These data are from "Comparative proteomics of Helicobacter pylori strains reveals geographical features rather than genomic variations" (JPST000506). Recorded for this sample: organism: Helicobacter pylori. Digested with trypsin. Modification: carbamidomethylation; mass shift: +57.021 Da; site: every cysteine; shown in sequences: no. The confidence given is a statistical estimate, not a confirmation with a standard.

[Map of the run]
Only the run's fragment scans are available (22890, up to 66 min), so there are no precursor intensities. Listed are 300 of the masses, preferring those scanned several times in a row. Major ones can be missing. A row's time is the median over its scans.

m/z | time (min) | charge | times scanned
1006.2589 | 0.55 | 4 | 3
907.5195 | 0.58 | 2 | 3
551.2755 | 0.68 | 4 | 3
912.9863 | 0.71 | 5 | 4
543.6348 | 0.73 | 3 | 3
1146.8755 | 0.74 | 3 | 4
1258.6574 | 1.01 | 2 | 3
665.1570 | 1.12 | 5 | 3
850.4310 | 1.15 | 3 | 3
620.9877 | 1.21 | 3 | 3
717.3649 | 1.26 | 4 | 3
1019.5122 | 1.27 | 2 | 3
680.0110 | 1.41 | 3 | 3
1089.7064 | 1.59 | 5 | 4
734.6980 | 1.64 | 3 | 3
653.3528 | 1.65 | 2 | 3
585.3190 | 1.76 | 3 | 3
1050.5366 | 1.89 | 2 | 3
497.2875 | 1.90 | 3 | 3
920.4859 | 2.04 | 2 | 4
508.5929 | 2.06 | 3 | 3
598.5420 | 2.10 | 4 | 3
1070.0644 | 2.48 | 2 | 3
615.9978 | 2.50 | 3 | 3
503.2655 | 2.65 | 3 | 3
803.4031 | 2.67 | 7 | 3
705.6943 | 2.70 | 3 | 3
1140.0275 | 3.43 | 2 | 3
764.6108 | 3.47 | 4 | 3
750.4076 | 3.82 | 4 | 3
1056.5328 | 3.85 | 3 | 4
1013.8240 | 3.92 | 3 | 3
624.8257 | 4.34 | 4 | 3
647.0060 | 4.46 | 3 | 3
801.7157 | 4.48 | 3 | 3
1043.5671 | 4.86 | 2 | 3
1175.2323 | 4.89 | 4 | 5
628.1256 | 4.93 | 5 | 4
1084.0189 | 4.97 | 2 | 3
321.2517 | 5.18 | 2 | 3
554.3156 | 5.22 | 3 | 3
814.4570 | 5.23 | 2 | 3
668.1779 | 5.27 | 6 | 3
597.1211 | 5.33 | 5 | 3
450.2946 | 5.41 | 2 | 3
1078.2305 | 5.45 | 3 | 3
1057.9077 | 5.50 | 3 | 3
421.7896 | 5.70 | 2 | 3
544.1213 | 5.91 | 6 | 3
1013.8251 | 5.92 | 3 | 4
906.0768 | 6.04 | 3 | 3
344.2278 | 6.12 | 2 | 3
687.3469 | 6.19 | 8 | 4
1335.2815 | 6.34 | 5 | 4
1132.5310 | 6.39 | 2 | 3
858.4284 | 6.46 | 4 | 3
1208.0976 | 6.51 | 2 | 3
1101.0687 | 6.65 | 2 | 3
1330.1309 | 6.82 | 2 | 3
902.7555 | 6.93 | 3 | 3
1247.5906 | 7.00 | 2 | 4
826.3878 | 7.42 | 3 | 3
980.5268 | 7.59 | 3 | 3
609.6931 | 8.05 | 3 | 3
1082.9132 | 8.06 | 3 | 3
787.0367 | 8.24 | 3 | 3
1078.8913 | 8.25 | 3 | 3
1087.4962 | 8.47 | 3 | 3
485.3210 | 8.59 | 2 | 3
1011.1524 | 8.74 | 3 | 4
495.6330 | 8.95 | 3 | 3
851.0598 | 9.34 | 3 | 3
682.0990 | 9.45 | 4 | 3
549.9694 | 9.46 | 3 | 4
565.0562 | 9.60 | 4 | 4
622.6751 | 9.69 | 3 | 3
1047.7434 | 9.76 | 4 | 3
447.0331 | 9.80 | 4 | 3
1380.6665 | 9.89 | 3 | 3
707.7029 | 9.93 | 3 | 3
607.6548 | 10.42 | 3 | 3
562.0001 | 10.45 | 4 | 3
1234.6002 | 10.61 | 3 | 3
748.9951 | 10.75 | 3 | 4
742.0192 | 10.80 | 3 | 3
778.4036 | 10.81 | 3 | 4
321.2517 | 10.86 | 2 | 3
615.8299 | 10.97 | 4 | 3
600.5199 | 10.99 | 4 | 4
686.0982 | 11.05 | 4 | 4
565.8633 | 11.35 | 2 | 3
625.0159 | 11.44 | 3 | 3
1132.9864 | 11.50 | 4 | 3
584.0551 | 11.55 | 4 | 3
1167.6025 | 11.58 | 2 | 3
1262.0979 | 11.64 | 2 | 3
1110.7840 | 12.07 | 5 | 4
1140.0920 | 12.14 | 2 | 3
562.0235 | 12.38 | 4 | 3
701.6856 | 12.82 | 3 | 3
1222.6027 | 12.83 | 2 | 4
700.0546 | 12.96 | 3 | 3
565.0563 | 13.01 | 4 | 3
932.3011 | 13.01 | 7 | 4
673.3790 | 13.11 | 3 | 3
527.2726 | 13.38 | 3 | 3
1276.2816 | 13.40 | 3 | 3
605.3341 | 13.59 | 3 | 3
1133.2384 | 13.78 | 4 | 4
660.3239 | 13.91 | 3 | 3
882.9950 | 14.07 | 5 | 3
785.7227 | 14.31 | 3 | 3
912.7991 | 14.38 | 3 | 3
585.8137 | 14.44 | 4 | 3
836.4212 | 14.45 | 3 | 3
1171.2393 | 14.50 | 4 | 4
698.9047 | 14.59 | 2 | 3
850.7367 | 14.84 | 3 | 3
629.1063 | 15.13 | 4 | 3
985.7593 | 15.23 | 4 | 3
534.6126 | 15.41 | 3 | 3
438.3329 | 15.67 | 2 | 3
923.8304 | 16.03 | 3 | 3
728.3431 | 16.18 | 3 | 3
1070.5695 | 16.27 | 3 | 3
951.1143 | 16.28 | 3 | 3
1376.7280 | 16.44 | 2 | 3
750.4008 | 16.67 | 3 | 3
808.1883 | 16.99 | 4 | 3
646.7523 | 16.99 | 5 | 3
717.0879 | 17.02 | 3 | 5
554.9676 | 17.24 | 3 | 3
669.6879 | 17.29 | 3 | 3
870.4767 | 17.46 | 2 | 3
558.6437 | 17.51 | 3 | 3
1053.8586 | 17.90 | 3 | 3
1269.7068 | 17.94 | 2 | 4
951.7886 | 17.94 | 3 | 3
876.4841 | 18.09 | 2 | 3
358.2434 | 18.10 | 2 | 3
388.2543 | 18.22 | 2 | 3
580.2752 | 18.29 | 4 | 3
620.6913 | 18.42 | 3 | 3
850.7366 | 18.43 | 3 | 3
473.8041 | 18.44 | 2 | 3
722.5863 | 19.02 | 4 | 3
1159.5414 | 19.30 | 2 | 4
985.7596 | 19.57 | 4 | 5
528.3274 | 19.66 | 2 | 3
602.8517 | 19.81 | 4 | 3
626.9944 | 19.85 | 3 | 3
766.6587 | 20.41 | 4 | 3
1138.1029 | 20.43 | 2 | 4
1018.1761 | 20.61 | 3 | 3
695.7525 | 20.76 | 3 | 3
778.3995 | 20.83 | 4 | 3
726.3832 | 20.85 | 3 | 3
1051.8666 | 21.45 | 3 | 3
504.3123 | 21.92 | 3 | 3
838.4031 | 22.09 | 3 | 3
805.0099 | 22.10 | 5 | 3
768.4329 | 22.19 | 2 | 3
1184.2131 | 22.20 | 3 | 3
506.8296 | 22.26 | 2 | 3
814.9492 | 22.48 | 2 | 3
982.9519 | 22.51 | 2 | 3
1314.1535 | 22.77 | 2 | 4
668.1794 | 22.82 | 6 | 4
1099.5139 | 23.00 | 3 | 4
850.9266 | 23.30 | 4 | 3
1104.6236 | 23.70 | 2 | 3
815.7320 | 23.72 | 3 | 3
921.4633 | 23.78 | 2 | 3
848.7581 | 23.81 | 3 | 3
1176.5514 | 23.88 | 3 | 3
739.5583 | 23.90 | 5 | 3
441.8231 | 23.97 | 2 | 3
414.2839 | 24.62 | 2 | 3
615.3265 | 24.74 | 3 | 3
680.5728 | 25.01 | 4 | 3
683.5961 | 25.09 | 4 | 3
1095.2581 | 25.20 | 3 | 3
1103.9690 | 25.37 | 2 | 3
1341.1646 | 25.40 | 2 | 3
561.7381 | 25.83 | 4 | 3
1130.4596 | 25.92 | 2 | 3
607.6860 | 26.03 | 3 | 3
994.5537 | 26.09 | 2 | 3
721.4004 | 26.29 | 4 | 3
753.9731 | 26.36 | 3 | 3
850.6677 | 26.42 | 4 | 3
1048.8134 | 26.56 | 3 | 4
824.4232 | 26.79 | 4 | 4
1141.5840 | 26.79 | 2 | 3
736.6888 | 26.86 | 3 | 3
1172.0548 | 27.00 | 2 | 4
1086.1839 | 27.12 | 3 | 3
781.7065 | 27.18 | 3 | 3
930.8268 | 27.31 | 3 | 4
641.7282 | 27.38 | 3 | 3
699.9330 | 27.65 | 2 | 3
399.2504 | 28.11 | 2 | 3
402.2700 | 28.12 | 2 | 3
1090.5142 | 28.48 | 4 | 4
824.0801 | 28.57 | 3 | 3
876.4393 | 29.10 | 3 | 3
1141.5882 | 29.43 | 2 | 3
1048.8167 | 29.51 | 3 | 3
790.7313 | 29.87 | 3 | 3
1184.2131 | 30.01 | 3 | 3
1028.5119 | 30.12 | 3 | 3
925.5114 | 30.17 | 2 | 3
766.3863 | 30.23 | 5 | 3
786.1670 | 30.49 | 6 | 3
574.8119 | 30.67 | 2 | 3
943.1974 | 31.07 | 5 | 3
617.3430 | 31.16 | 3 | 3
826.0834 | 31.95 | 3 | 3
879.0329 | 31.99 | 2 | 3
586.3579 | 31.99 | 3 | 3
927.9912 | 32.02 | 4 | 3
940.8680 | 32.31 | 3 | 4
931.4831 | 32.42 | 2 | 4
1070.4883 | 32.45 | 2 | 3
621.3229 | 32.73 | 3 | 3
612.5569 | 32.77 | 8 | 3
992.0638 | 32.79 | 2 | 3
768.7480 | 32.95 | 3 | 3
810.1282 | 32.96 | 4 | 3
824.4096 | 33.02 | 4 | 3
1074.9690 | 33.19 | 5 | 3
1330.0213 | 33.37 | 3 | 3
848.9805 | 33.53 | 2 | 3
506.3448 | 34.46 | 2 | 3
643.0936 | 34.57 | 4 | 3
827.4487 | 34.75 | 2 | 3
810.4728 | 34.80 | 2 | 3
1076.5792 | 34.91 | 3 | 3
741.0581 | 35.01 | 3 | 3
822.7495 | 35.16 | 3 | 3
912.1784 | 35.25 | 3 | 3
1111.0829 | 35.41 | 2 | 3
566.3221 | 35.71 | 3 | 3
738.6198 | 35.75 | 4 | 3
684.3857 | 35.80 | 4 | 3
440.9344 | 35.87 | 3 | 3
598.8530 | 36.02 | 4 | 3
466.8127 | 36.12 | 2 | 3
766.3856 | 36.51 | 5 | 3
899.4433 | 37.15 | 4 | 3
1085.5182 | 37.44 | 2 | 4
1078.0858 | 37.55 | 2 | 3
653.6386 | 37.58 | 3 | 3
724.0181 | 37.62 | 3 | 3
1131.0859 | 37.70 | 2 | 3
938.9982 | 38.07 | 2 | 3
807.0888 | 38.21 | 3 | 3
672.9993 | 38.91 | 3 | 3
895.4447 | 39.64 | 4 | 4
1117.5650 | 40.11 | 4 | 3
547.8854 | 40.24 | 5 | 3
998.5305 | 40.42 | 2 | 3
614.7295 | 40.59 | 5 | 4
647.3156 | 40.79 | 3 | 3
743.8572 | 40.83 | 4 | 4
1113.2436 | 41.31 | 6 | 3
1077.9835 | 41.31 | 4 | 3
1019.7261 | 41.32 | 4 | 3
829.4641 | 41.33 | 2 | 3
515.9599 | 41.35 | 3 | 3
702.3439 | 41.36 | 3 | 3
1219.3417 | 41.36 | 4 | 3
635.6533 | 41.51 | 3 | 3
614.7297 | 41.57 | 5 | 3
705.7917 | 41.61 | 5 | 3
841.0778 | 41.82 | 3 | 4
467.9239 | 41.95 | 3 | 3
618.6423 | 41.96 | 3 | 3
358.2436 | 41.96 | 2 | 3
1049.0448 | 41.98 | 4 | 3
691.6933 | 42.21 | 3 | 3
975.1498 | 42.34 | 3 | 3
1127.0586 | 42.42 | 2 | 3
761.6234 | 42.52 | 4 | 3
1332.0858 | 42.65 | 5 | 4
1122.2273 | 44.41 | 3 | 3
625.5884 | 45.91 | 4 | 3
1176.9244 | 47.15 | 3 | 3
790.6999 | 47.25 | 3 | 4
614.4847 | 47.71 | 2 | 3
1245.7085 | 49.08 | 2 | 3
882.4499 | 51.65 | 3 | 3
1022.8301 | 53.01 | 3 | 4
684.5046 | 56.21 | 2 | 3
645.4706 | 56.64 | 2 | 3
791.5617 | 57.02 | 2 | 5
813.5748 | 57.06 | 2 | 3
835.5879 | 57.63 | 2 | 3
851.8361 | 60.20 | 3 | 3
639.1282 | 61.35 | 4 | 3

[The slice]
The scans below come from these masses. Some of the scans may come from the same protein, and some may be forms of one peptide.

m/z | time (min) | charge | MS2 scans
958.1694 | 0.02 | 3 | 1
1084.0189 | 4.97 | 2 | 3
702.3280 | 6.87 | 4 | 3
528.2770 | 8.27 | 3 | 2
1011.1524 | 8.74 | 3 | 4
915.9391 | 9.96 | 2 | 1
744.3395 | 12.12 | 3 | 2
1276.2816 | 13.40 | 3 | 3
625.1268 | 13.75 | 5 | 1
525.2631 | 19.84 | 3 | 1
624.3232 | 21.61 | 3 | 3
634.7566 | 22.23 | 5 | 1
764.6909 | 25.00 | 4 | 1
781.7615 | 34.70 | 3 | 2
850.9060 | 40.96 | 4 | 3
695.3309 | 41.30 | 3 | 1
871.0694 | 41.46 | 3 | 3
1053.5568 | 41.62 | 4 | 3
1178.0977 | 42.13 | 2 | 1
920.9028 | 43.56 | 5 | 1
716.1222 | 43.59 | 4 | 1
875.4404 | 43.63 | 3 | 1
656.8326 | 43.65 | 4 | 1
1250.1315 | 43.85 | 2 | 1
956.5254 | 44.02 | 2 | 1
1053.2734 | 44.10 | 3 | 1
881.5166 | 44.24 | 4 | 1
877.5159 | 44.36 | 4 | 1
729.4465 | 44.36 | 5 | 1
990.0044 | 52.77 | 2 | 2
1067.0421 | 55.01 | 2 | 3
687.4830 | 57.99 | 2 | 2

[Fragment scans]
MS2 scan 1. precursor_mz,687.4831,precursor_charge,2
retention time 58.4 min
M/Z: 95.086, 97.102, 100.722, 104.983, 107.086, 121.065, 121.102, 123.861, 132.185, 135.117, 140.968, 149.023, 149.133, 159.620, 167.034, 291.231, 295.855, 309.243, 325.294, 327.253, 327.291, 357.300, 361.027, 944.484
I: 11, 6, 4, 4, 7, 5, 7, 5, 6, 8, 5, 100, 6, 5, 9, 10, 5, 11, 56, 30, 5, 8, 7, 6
Interpreted peaks: none
Proposed peptide: no reliable match

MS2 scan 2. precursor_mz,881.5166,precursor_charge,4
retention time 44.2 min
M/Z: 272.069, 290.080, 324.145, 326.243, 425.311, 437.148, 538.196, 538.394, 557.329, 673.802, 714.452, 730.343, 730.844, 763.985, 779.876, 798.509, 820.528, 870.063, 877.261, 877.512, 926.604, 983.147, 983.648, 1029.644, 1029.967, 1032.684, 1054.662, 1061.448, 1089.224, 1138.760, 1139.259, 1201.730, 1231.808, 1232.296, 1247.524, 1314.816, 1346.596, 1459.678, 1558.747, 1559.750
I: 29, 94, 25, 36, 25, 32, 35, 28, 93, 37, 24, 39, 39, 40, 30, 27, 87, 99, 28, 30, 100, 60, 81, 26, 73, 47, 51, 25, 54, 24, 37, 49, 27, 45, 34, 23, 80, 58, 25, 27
Interpreted peaks:
int(WH) 324.145
int(IVL) 326.243
int(VIVL) 425.311
y5 557.329
b11++ 673.802
y13++ 714.452
b12++ 730.343
b12++ M+1 730.844
y14++ 763.985
b13++ 779.876
y7 798.509
y15++ 820.528
y16++ 870.063
precursor-NH3++++ 877.261
precursor-NH3++++ M+1 877.512
y8 926.604
y18++ 983.147
y18++ M+1 983.648
y19++ 1032.684
y10 1054.662
b9 1061.448
y20++ 1089.224
y21++ 1138.760
y21++ M+1 1139.259
y11 1201.730
y22++ 1231.808
b10 1247.524
y12 1314.816
b11 1346.596
b12 1459.678
b13 1558.747
b13 M+1 1559.750
Proposed peptide: [Acetyl]-M[Oxidation]GGFTSVWHWVIVLLVIVLLFGAKKIPELAK 95%

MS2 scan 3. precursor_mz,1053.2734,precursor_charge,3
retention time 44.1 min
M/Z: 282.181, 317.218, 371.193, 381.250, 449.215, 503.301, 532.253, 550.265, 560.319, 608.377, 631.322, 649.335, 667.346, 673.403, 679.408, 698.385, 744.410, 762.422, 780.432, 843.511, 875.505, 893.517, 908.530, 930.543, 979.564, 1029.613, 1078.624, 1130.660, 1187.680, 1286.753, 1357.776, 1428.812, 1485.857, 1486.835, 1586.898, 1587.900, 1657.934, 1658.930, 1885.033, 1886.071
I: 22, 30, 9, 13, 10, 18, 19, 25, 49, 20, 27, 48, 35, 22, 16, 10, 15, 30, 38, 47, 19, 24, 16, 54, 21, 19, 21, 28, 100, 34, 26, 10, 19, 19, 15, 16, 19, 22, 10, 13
Interpreted peaks:
int(IPA) 282.181
y3 317.218
int(PAIV) 381.250
b4-H2O 449.215
y4 503.301
b5-H2O 550.265
y5 560.319
b6-H2O 649.335
b6 667.346
y6 673.403
y14++ 679.408
b7-H2O 762.422
b7 780.432
y8 843.511
b8-H2O 875.505
b8 893.517
y9 930.543
y10 1029.613
y11 1130.660
y12 1187.680
y13 1286.753
y14 1357.776
y15 1428.812
y16 1485.857
y17 1586.898
y17 M+1 1587.900
y18 1657.934
y18 M+1 1658.930
y21 1885.033
Proposed peptide: AFFTTVIIPAIVGGIATGAAVGTVSGLLGWGLK 99%

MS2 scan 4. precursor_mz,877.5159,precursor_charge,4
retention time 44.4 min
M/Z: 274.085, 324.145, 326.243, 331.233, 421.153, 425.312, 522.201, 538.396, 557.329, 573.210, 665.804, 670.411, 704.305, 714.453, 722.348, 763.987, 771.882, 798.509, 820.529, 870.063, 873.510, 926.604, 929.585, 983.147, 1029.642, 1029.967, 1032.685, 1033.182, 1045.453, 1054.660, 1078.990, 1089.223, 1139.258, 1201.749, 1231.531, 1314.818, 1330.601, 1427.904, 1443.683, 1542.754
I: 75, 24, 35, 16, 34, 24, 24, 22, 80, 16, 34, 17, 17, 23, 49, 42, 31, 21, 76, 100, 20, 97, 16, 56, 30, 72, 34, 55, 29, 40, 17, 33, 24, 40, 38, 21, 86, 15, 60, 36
Relative to scan 2, this peptide measures about 16.00 Da lighter. Recurring here: that scan's y12, y13++, y14++, y15++, y16++, y18++, y19++ and y20++. Shifted by that mass, divided by the ion's charge: scan 2's b9 to 1045.453, b10 to 1231.531, b11 to 1330.601, b11++ to 665.804, b12 to 1443.683.
Interpreted peaks:
int(WH) 324.145
int(IVL) 326.243
y3 331.233
int(VIVL) 425.312
y5 557.329
b11++ 665.804
y6 670.411
b7-H2O 704.305
y13++ 714.453
b12++ 722.348
y14++ 763.987
b13++ 771.882
y7 798.509
y15++ 820.529
y16++ 870.063
y8 926.604
y18++ 983.147
y19++ 1032.685
y19++ M+1 1033.182
b9 1045.453
y10 1054.660
y20++ 1089.223
b10 1231.531
y12 1314.818
b11 1330.601
y13 1427.904
b12 1443.683
b13 1542.754
Proposed peptide: [Acetyl]-MGGFTSVWHWVIVLLVIVLLFGAKKIPELAK 99%

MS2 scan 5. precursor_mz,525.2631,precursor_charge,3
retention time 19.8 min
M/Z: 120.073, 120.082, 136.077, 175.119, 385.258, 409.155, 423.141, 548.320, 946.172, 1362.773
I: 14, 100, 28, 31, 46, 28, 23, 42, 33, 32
Interpreted peaks:
imm(F) 120.082
imm(Y) 136.077
y1 175.119
y3 385.258
b3 409.155
y4 548.320
Proposed peptide: M[Oxidation]NFLEDLFYPLR 90%

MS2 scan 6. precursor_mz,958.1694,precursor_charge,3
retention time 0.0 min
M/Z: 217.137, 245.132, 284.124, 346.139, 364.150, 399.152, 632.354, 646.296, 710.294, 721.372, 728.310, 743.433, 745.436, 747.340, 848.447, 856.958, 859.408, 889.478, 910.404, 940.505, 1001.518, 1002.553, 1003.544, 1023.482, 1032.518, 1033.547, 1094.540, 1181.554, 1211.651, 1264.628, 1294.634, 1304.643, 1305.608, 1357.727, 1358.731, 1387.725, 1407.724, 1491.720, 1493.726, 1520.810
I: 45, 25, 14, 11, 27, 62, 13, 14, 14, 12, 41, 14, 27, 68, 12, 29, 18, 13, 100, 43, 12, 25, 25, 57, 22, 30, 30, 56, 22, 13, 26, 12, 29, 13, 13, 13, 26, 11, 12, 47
Interpreted peaks:
a2 217.137
b2 245.132
int(SEF-H2O) 346.139
int(SEF) 364.150
y5 646.296
b6 721.372
y6 747.340
y7 910.404
b9-H2O 1001.518
y8 1023.482
y9 1094.540
y10 1181.554
y11 1294.634
y12 1407.724
y13 1520.810
Proposed peptide: MLSEFLLANPHVLLISAIYTNNNER 90%

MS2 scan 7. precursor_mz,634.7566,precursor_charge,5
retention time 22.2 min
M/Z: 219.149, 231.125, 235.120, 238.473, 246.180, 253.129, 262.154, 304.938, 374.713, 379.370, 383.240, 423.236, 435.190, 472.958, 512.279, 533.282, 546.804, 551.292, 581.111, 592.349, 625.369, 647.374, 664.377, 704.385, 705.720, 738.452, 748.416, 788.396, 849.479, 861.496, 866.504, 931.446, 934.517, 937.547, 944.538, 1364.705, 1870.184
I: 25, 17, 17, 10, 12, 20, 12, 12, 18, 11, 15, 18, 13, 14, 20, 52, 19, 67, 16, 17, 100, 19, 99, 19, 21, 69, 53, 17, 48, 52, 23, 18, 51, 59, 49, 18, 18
Interpreted peaks:
y2 246.180
y3 383.240
y4 512.279
y5 625.369
y6 738.452
int(PVRFFT) 748.416
y7-NH3 849.479
b7 861.496
y7 866.504
y8 937.547
Proposed peptide: IPVRFFTPVFVIGRTVGWCAQLLEHVK 90%

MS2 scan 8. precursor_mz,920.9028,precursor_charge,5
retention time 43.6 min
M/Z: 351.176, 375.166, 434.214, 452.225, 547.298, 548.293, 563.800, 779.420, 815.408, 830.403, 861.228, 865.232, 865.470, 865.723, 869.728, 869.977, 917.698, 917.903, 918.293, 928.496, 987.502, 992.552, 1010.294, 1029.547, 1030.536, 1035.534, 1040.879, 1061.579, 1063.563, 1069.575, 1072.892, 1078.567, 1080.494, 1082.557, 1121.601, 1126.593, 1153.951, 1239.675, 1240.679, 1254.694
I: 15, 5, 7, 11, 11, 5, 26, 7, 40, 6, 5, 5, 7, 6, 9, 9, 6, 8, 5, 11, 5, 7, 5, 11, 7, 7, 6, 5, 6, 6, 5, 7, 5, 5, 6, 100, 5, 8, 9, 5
Interpreted peaks:
b3 351.176
int(PNY) 375.166
b4-H2O 434.214
b4 452.225
b5-H2O 547.298
y9++ 563.800
y6 815.408
b15++ 869.977
y7 928.496
b8 987.502
y17++ 992.552
y8 1029.547
b27+++ 1040.879
y27+++ 1063.563
b28+++ 1078.567
y9 1126.593
y10 1239.675
b21++ 1240.679
Proposed peptide: VNHTIFQFLVNVGIRTNIFEHHGIEFGIKIPTLPNYFFK 90%

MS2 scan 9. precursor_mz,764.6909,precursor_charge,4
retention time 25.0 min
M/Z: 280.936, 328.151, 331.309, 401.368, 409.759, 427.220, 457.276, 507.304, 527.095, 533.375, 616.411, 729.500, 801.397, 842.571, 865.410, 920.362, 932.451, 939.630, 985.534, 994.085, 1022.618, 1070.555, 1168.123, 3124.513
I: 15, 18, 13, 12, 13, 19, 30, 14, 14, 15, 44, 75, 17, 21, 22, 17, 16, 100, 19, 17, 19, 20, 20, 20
Interpreted peaks:
int(PET) 328.151
b4 427.220
y5 616.411
y6 729.500
y7 842.571
y8 939.630
b18++ 985.534
b10 1070.555
Proposed peptide: VPETPNYVLGVFNLRGNVFPLISLRLK 90%

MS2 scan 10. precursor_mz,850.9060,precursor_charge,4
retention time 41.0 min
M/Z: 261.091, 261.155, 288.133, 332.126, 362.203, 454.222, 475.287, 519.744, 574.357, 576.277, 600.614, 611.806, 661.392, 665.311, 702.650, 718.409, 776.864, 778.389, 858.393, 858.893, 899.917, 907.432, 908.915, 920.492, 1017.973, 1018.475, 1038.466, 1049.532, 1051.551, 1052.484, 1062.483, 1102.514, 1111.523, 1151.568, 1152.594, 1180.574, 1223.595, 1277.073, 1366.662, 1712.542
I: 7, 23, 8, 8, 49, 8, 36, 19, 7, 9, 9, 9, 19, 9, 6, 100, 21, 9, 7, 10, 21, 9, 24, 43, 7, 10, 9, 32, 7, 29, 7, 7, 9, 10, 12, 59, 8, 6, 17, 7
Interpreted peaks:
int(EM) 261.091
y2 261.155
int(MEA) 332.126
y3 362.203
b7++ 454.222
y4 475.287
b8++ 519.744
y5 574.357
b9++ 576.277
b10++ 611.806
y6 661.392
b5 665.311
y7 718.409
b13++ 776.864
b6 778.389
b14++ 858.393
b14++ M+1 858.893
b15-H2O++ 899.917
b7 907.432
b15++ 908.915
y9 920.492
b17++ 1017.973
b17++ M+1 1018.475
b8 1038.466
y10 1049.532
b18-H2O++ 1052.484
b19-NH3++ 1102.514
b9 1151.568
y11 1180.574
y13 1366.662
Proposed peptide: RQNEHLEMIASENYTFASVMEAMGSVLTNK 99%

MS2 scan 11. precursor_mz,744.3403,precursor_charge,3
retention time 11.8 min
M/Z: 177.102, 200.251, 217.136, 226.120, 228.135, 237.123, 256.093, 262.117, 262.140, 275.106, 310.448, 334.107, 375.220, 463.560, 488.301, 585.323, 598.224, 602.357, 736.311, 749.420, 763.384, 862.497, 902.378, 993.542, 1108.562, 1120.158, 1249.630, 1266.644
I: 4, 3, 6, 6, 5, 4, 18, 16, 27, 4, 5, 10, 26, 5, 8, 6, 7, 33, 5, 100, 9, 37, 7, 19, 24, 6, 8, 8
Interpreted peaks:
int(NI) 228.135
int(FN) 262.117
y2 262.140
b3 334.107
y3 375.220
y4 488.301
y5-NH3 585.323
b5 598.224
y5 602.357
y6 749.420
y7 862.497
y8 993.542
y9 1108.562
y11-NH3 1249.630
y11 1266.644
Proposed peptide: ADM[Oxidation]YTYGFGTDMLFNIIDK 99%

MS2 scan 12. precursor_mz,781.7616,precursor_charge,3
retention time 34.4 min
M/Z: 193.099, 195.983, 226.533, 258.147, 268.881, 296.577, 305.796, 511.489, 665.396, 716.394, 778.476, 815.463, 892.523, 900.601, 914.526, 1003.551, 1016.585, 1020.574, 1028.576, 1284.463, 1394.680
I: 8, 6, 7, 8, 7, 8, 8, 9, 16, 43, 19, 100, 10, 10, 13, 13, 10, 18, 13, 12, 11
Interpreted peaks: none
Proposed peptide: no confident match

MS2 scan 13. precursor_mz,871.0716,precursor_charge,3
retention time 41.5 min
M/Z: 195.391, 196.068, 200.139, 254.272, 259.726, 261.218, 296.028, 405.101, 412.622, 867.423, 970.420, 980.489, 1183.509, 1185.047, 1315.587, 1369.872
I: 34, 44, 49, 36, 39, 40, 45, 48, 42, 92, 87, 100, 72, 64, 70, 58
Interpreted peaks:
y7 867.423
b8 970.420
y8 980.489
b10 1183.509
y11 1315.587
Proposed peptide: HYQSFSYGVNLDGYIDYEEALK 60%

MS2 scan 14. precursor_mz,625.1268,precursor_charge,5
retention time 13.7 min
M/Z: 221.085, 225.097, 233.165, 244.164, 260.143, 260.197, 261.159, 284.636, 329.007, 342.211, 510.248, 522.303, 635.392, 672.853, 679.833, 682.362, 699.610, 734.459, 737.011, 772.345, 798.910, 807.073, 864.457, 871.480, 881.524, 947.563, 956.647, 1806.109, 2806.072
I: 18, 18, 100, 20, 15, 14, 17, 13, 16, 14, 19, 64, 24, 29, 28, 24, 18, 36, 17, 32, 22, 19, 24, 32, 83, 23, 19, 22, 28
Interpreted peaks:
b2 260.143
y3-NH3 342.211
y4 522.303
y5 635.392
y12-H2O++ 672.853
b12++ 679.833
y6 734.459
y7 881.524
Proposed peptide: MKEDLKPMAWGAISSLEGASHFVIYLAR at M+1 30%; or MKEDLKPMAWGALSSLEGASHFVIYLAR at M+1 30%

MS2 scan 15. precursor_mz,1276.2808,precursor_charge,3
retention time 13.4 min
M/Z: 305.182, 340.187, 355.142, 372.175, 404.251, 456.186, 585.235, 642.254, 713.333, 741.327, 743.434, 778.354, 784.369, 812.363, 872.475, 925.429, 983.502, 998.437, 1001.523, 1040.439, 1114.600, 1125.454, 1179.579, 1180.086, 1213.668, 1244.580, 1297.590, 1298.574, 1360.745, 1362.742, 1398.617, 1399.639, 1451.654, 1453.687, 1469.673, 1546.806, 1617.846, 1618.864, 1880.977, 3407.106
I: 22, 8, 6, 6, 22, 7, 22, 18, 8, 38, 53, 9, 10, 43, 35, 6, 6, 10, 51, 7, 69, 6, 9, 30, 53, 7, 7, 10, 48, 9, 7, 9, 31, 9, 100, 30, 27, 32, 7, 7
Interpreted peaks:
y3 305.182
int(EPL) 340.187
int(PPC) 355.142
int(IEE) 372.175
y4 404.251
int(PPCTE) 585.235
int(PPCTEG) 642.254
y7 743.434
b6 778.354
y8 872.475
b7 925.429
y9-H2O 983.502
y9 1001.523
b8 1040.439
y10 1114.600
y21++ 1179.579
y11 1213.668
b11 1297.590
b23-H2O++ 1298.574
y12 1360.745
b12 1398.617
b13-H2O 1451.654
b13 1469.673
y13 1546.806
y14 1617.846
Proposed peptide: SINYYHFN[Deamidated]GSLTAPPCTEGVAWFVIEEPLEVSAK 90%

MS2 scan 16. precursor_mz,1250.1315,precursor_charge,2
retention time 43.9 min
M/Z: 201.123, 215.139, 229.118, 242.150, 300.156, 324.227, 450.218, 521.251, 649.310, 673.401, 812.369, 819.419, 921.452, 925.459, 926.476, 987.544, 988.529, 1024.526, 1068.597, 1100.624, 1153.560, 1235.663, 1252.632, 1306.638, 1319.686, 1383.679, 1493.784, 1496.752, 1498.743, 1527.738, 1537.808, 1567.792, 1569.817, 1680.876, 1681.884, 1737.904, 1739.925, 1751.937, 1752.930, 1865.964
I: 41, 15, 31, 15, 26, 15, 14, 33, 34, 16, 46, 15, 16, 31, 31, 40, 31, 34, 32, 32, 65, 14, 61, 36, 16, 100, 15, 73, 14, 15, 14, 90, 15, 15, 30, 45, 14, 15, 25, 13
Interpreted peaks:
int(VE-CO) 201.123
int(VE) 229.118
int(GLA) 242.150
y4 450.218
y5 521.251
y6 649.310
y7 812.369
y8 925.459
y9 1024.526
y10 1153.560
y11 1252.632
y12 1383.679
y13 1496.752
y14 1567.792
y15 1680.876
y16 1737.904
y17 1865.964
Proposed peptide: VSTATSSQGLALMVEVLYQASGMR 99%

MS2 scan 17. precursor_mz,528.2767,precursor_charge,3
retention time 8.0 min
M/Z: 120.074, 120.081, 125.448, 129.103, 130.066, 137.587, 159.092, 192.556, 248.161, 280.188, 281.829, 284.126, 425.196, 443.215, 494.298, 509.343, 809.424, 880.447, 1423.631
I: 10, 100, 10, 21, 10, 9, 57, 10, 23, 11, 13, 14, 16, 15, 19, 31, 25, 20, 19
Interpreted peaks:
imm(F) 120.081
y1-H2O 129.103
imm(W) 159.092
y2 248.161
b4 443.215
y4 494.298
y6 809.424
Proposed peptide: EEAILFAWEFVTK 90%

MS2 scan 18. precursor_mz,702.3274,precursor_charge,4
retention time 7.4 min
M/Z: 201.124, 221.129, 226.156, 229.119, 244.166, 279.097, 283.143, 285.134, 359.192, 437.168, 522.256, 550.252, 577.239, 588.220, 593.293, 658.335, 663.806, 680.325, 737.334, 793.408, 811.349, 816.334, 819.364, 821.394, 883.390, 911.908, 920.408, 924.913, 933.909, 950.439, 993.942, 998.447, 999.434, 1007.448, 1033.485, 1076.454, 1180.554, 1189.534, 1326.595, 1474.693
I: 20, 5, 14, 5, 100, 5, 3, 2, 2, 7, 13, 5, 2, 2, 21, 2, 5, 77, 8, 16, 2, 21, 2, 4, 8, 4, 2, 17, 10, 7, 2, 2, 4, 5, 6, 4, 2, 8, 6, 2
Interpreted peaks:
a2 201.124
y2-H2O 226.156
b2 229.119
y2 244.166
int(YD) 279.097
int(HF) 285.134
y3 359.192
int(SAYD) 437.168
y4 522.256
int(HFYE) 577.239
y5 593.293
int(PYLHF) 658.335
b11++ 663.806
y6 680.325
b12++ 737.334
y7 793.408
b7 816.334
int(PYLHFY) 821.394
b14++ 883.390
b15-H2O++ 924.913
b15++ 933.909
b16-H2O++ 998.447
b16++ 1007.448
b9 1076.454
b10 1189.534
b11 1326.595
Proposed peptide: DLNDDKDPYLHFYETFLSAYDPK 99%

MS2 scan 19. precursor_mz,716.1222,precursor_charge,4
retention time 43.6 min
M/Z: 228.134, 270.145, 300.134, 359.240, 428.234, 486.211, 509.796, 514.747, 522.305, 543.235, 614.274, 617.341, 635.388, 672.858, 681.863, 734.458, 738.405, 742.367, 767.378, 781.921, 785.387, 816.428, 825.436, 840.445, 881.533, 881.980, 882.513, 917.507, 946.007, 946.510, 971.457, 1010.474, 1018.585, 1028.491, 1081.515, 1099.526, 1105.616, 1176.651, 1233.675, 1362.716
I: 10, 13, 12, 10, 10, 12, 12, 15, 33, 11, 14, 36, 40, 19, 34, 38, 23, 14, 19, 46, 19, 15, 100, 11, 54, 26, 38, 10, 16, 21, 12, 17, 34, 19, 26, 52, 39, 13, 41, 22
Interpreted peaks:
y3 359.240
int(KPMA) 428.234
y8++ 509.796
b9++ 514.747
y4 522.305
int(PMAWGA) 614.274
y11++ 617.341
y5 635.388
y12-H2O++ 672.858
y12++ 681.863
y6 734.458
y13++ 738.405
b7-H2O 767.378
y14++ 781.921
b7 785.387
y15-H2O++ 816.428
y15++ 825.436
y7 881.533
y16++ 881.980
y18++ 946.007
y18++ M+1 946.510
b9-H2O 1010.474
y8 1018.585
b9 1028.491
b10-H2O 1081.515
b10 1099.526
y9 1105.616
y10 1176.651
y11 1233.675
y12 1362.716
Proposed peptide: EDLKPMAWGAISSLEGASHFVIYLAR 50%; or EDLKPMAWGALSSLEGASHFVIYLAR 50%

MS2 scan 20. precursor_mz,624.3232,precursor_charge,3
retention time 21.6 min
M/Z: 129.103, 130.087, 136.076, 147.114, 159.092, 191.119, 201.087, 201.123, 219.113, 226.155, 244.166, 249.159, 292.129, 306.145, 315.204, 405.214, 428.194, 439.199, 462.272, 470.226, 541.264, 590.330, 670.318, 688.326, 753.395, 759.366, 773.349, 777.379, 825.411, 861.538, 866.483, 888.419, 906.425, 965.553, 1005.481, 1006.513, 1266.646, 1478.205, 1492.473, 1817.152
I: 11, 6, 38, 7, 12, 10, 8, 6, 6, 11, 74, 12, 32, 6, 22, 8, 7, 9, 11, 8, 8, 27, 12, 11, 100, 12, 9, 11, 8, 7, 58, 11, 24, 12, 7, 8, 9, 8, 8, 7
Interpreted peaks:
y1-H2O 129.103
y1-NH3 130.087
imm(Y) 136.076
y1 147.114
a2 191.119
int(AE) 201.087
int(SL) 201.123
b2 219.113
y2-H2O 226.155
y2 244.166
int(YQ) 292.129
b3 306.145
y3 315.204
int(LYQ) 405.214
int(YQF) 439.199
y4 462.272
y5 590.330
b7-H2O 688.326
y6 753.395
b8-H2O 759.366
b8 777.379
y7 866.483
b9-H2O 888.419
b9 906.425
y8 965.553
b10 1005.481
Proposed peptide: FASLESAAEVLYQFAPK 99%

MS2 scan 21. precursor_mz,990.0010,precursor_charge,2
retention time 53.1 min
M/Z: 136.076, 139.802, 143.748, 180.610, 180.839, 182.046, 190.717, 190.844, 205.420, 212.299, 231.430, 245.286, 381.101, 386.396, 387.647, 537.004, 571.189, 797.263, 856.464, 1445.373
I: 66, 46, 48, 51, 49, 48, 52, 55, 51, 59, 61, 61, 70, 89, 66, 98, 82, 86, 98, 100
Interpreted peaks: none
Proposed peptide: unidentified

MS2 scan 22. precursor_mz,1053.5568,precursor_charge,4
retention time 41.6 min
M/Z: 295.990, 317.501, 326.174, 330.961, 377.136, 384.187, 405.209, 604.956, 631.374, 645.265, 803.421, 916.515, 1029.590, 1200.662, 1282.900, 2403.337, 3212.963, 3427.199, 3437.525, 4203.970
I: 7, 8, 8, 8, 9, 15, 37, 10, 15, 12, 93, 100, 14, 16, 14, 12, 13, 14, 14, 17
Interpreted peaks: none
Proposed peptide: none found

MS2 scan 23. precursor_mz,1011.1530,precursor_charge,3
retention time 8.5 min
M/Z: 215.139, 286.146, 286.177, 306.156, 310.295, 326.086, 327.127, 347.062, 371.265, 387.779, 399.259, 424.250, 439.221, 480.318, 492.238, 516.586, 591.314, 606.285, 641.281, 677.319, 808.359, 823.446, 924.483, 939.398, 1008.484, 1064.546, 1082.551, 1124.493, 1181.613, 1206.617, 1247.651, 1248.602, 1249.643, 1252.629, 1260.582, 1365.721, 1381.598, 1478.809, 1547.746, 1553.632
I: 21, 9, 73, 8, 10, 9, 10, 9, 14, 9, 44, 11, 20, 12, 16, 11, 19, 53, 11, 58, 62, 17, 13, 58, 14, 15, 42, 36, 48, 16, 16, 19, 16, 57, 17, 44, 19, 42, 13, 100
Interpreted peaks:
int(LT) 215.139
y2 306.156
y3 492.238
b12++ 591.314
y4 606.285
y5 677.319
y6 808.359
b8 823.446
b9 924.483
y7 939.398
b11-H2O 1064.546
b11 1082.551
y9 1124.493
b12 1181.613
b13 1252.629
b14 1365.721
y11 1381.598
b15 1478.809
y13 1553.632
Proposed peptide: GVELSSHLTSAVALIGDEQNAMMANWMR 99%

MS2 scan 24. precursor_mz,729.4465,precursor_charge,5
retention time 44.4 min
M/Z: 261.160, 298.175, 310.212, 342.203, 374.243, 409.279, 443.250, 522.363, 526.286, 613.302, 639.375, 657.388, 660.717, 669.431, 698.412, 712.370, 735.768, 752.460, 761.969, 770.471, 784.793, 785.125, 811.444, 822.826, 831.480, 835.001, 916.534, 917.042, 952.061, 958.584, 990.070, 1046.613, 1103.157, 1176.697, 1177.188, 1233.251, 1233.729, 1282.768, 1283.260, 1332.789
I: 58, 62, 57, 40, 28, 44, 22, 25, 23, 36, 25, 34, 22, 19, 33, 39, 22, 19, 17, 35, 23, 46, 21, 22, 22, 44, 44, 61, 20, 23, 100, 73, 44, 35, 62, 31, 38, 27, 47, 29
Interpreted peaks:
int(LF) 261.160
int(PLV) 310.212
b3 342.203
int(LFL) 374.243
int(PLVV) 409.279
b4 443.250
int(PLVVL) 522.363
b5-H2O 526.286
b6-H2O 639.375
b6 657.388
int(PLVVLF) 669.431
y17+++ 735.768
b7-H2O 752.460
b7 770.471
y18+++ 784.793
y18+++ M+1 785.125
y13++ 835.001
y14++ 916.534
y14++ M+1 917.042
y23+++ 958.584
y15++ 990.070
y16++ 1046.613
y17++ 1103.157
y18++ 1176.697
y19++ 1233.251
y20++ 1282.768
y20++ M+1 1283.260
Proposed peptide: DILTTLLPLVVLFLIFYFLIVRPQRQQQKK 90%

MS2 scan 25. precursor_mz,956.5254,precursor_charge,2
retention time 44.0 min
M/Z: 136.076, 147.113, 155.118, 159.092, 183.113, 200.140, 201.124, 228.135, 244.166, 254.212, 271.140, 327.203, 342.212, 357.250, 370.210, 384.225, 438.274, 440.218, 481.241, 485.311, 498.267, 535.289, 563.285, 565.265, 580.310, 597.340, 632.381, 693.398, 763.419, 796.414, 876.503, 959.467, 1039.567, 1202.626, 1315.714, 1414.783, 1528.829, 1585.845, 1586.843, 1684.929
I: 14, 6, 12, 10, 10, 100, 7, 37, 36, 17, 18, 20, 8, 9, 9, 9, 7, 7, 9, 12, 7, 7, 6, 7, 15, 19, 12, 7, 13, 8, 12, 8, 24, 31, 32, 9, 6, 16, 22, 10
Interpreted peaks:
imm(Y) 136.076
y1 147.113
a2 200.140
b2 228.135
y2 244.166
int(VGN) 271.140
b3 327.203
y3 357.250
int(VGNV) 370.210
b4 384.225
int(LYY) 440.218
b5-NH3 481.241
y5 485.311
b5 498.267
b6-NH3 580.310
b6 597.340
y6 632.381
b7-NH3 693.398
y7 763.419
y8 876.503
y9 1039.567
y10 1202.626
y11 1315.714
y12 1414.783
y13 1528.829
y14 1585.845
y14 M+1 1586.843
y15 1684.929
Proposed peptide: NIVGNVLYYLMFGALPK 99%

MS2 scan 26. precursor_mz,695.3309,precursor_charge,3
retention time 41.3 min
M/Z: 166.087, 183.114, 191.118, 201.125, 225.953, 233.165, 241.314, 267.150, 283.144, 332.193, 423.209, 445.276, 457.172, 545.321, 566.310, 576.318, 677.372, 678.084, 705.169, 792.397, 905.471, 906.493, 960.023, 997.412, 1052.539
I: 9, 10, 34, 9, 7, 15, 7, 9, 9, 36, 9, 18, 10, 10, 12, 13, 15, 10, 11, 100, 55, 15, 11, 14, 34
Interpreted peaks:
a2 191.118
y3 332.193
y4 445.276
y5 576.318
y6 677.372
y7 792.397
y8 905.471
y9 1052.539
Proposed peptide: AFTSENM[Oxidation]AYFIDTMLGQK at M+1 85%

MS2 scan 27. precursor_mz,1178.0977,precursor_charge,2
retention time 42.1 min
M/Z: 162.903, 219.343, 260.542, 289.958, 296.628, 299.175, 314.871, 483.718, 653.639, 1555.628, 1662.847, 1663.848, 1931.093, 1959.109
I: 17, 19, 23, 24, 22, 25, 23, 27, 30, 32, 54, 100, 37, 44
Interpreted peaks: none
Proposed peptide: no confident match

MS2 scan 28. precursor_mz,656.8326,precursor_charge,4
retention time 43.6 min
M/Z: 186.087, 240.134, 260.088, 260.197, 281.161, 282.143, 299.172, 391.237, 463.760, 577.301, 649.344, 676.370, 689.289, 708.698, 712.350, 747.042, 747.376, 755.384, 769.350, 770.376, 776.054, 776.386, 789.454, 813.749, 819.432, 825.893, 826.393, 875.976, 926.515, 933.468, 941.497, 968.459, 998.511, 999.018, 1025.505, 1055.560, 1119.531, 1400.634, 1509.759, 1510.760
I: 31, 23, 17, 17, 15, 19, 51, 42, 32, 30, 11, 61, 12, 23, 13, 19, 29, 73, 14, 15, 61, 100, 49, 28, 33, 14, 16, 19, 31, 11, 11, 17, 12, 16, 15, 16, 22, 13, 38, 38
Interpreted peaks:
b2 186.087
int(SDG) 260.088
y2 260.197
b3-H2O 281.161
b3-NH3 282.143
b3 299.172
y3 391.237
y8++ 463.760
y5 577.301
y11++ 649.344
y6 676.370
y19+++ 708.698
y20+++ 747.042
y20+++ M+1 747.376
y13++ 755.384
y21+++ 776.054
y21+++ M+1 776.386
y7 789.454
y22+++ 813.749
y14++ 819.432
y15++ 875.976
y8 926.515
y16++ 941.497
y17++ 998.511
y17++ M+1 999.018
y9 1055.560
y13 1509.759
y13 M+1 1510.760
Proposed peptide: NALSDGANMLKPDELEHLVADMLK 99%

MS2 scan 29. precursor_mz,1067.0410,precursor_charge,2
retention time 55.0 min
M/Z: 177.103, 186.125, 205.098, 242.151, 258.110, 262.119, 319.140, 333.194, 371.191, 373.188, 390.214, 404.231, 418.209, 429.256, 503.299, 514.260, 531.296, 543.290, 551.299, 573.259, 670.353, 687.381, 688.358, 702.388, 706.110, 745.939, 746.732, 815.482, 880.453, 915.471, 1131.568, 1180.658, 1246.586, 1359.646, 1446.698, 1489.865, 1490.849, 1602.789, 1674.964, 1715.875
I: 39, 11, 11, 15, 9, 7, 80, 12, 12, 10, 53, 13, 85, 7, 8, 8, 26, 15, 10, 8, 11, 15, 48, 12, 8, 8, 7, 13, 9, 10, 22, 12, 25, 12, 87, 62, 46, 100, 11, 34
Interpreted peaks:
a2 177.103
b2 205.098
int(EQ) 258.110
int(FN) 262.119
b3 319.140
y2 333.194
a4 390.214
y3 404.231
b4 418.209
a5 503.299
b5-NH3 514.260
b5 531.296
y4 551.299
b7-NH3 670.353
b7 687.381
y5 688.358
y7 915.471
y9 1131.568
y10 1246.586
y11 1359.646
y12 1446.698
y14 1602.789
y15 1715.875
Proposed peptide: GFNVIGVSIDSEQVHFAWK 99%

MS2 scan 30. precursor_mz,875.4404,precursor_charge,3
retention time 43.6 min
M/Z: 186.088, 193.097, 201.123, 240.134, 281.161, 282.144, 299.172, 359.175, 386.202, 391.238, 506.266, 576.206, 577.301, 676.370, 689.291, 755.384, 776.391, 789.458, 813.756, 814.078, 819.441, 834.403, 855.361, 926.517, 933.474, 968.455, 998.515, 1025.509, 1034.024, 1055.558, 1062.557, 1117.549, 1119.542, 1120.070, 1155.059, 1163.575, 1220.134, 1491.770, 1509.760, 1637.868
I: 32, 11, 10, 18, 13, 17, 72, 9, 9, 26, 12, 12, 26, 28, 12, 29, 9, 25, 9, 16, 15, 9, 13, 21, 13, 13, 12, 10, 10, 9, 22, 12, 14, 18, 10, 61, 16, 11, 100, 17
The same neutral mass as scan 28, in a different charge state and at about the same time. Recurring here: that scan's y6, y7, y8, y9, y13, y13++, y14++ and y17++.
Interpreted peaks:
b2 186.088
int(LS) 201.123
b3-H2O 281.161
b3-NH3 282.144
b3 299.172
int(NML) 359.175
b4 386.202
y3 391.238
y4 506.266
y5 577.301
y6 676.370
y13++ 755.384
b15-H2O++ 776.391
y7 789.458
y14++ 819.441
y8 926.517
y17++ 998.515
y18-NH3++ 1025.509
y18++ 1034.024
y9 1055.558
y19++ 1062.557
b21++ 1117.549
y20++ 1120.070
y21-NH3++ 1155.059
y21++ 1163.575
y22++ 1220.134
y13-H2O 1491.770
y13 1509.760
y14 1637.868
Proposed peptide: NALSDGANMLKPDELEHLVADMLK 99%

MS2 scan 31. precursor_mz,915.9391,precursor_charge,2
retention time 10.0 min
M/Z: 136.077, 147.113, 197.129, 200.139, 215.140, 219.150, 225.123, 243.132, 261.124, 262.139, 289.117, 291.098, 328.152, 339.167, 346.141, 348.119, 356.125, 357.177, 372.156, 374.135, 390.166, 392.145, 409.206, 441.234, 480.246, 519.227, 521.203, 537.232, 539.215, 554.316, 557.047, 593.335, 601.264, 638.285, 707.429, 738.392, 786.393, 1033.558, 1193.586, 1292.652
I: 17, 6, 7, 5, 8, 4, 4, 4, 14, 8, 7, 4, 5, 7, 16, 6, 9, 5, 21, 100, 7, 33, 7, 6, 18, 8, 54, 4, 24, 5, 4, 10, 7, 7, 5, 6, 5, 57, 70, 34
Interpreted peaks:
y1 147.113
int(EI-CO) 215.140
int(EI-H2O) 225.123
int(EI) 243.132
y2 262.139
b2 291.098
int(PTE) 328.152
b3-H2O 374.135
b3 392.145
y3 409.206
int(PTEI) 441.234
y4 480.246
b4-H2O 521.203
b4 539.215
int(PTEII) 554.316
y5 593.335
b5 638.285
y9 1033.558
y10 1193.586
y11 1292.652
Proposed peptide: [Formyl]-DFTFVCPTEIIAFDK 85%

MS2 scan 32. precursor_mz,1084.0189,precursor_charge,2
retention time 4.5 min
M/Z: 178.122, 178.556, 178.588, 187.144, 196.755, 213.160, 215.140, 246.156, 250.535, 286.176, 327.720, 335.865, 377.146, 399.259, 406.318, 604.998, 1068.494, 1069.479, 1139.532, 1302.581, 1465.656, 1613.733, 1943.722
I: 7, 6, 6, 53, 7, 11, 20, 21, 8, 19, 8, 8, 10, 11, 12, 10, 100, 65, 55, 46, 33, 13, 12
Interpreted peaks:
b2 213.160
y2 246.156
int(NDF) 377.146
y8 1068.494
y9 1139.532
y10 1302.581
y11 1465.656
Proposed peptide: LVINDFYYAPWNYFDAR 90%

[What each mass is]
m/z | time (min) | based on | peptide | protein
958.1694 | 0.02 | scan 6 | MLSEFLLANPHVLLISAIYTNNNER | Chemotaxis protein (A0AB73QR87)
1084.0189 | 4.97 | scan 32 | LVINDFYYAPWNYFDAR | vacA
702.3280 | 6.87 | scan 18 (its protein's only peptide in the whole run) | DLNDDKDPYLHFYETFLSAYDPK | site-specific DNA-methyltransferase (adenine-specific) (A0A496J5T8) (rests on one peptide)
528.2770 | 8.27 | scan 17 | EEAILFAWEFVTK | alaS
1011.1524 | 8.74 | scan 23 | GVELSSHLTSAVALIGDEQNAMMANWMR | htpG
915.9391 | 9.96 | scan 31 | [Formyl]-DFTFVCPTEIIAFDK | 26 kDa antigen (Q93SI8)
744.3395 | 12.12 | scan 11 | ADM[Oxidation]YTYGFGTDMLFNIIDK | Outer membrane protein (A0A7K1NZG1)
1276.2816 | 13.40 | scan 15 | SINYYHFN[Deamidated]GSLTAPPCTEGVAWFVIEEPLEVSAK | carbonic anhydrase (A0A2A6XFN4)
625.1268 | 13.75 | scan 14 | MKEDLKPMAWGAISSLEGASHFVIYLAR at M+1 (only a guess) | frxA, if the peptide is right
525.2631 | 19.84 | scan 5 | M[Oxidation]NFLEDLFYPLR | coaBC
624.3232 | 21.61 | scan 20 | FASLESAAEVLYQFAPK | vacA
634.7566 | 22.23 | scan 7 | IPVRFFTPVFVIGRTVGWCAQLLEHVK | Citrate synthase (A0A7K1NZP7)
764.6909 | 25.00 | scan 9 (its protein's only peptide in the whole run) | VPETPNYVLGVFNLRGNVFPLISLRLK | cheW (rests on one peptide)
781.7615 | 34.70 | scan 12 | unknown | -
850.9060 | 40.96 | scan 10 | RQNEHLEMIASENYTFASVMEAMGSVLTNK | glyA
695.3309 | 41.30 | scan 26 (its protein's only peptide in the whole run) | AFTSENM[Oxidation]AYFIDTMLGQK at M+1 | a variant or close relative of Lipoprotein (A0A7K1NZ19) (rests on one peptide)
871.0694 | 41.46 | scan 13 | HYQSFSYGVNLDGYIDYEEALK (uncertain) | glyA, if the peptide is right
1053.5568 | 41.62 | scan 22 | unknown | -
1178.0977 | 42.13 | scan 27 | unknown | -
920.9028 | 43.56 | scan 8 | VNHTIFQFLVNVGIRTNIFEHHGIEFGIKIPTLPNYFFK | Outer membrane protein (A0A7K1NZG1)
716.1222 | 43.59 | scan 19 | EDLKPMAWGAISSLEGASHFVIYLAR (I or L uncertain) | frxA
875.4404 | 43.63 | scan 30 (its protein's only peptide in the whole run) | NALSDGANMLKPDELEHLVADMLK | a variant or close relative of kdsA (rests on one peptide)
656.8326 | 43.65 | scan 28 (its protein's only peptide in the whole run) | NALSDGANMLKPDELEHLVADMLK | a variant or close relative of kdsA (rests on one peptide)
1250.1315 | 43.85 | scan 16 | VSTATSSQGLALMVEVLYQASGMR | 2-oxoacid:ferredoxin oxidoreductase subunit alpha (A0ABD7CCW7)
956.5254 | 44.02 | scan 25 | NIVGNVLYYLMFGALPK | Ni/Fe hydrogenase (A0A1Q9J9Y9)
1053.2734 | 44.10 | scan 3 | AFFTTVIIPAIVGGIATGAAVGTVSGLLGWGLK | vacA
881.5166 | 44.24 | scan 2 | [Acetyl]-M[Oxidation]GGFTSVWHWVIVLLVIVLLFGAKKIPELAK | tatA
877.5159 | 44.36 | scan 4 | [Acetyl]-MGGFTSVWHWVIVLLVIVLLFGAKKIPELAK | tatA
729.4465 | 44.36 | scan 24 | DILTTLLPLVVLFLIFYFLIVRPQRQQQKK | yajC
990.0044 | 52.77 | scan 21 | unknown | -
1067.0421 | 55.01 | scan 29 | GFNVIGVSIDSEQVHFAWK | 26 kDa antigen (Q93SI8)
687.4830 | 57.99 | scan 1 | unknown | -

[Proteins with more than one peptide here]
- Scans 3, 20 and 32: 3 peptides of Vacuolating cytotoxin autotransporter (vacA, A0A286P1C3). These scans cover residues 34-66, 608-624 and 1007-1023 of its 1296 residues.
- Scans 8 and 11: 2 peptides of Outer membrane protein (F7218_02955, A0A7K1NZG1). These scans cover residues 206-224 and 302-340 of its 388 residues.
- Scans 29 and 31: 2 peptides of 26 kDa antigen (F7218_02555, Q93SI8). These scans cover residues 44-58 and 67-85 of its 198 residues.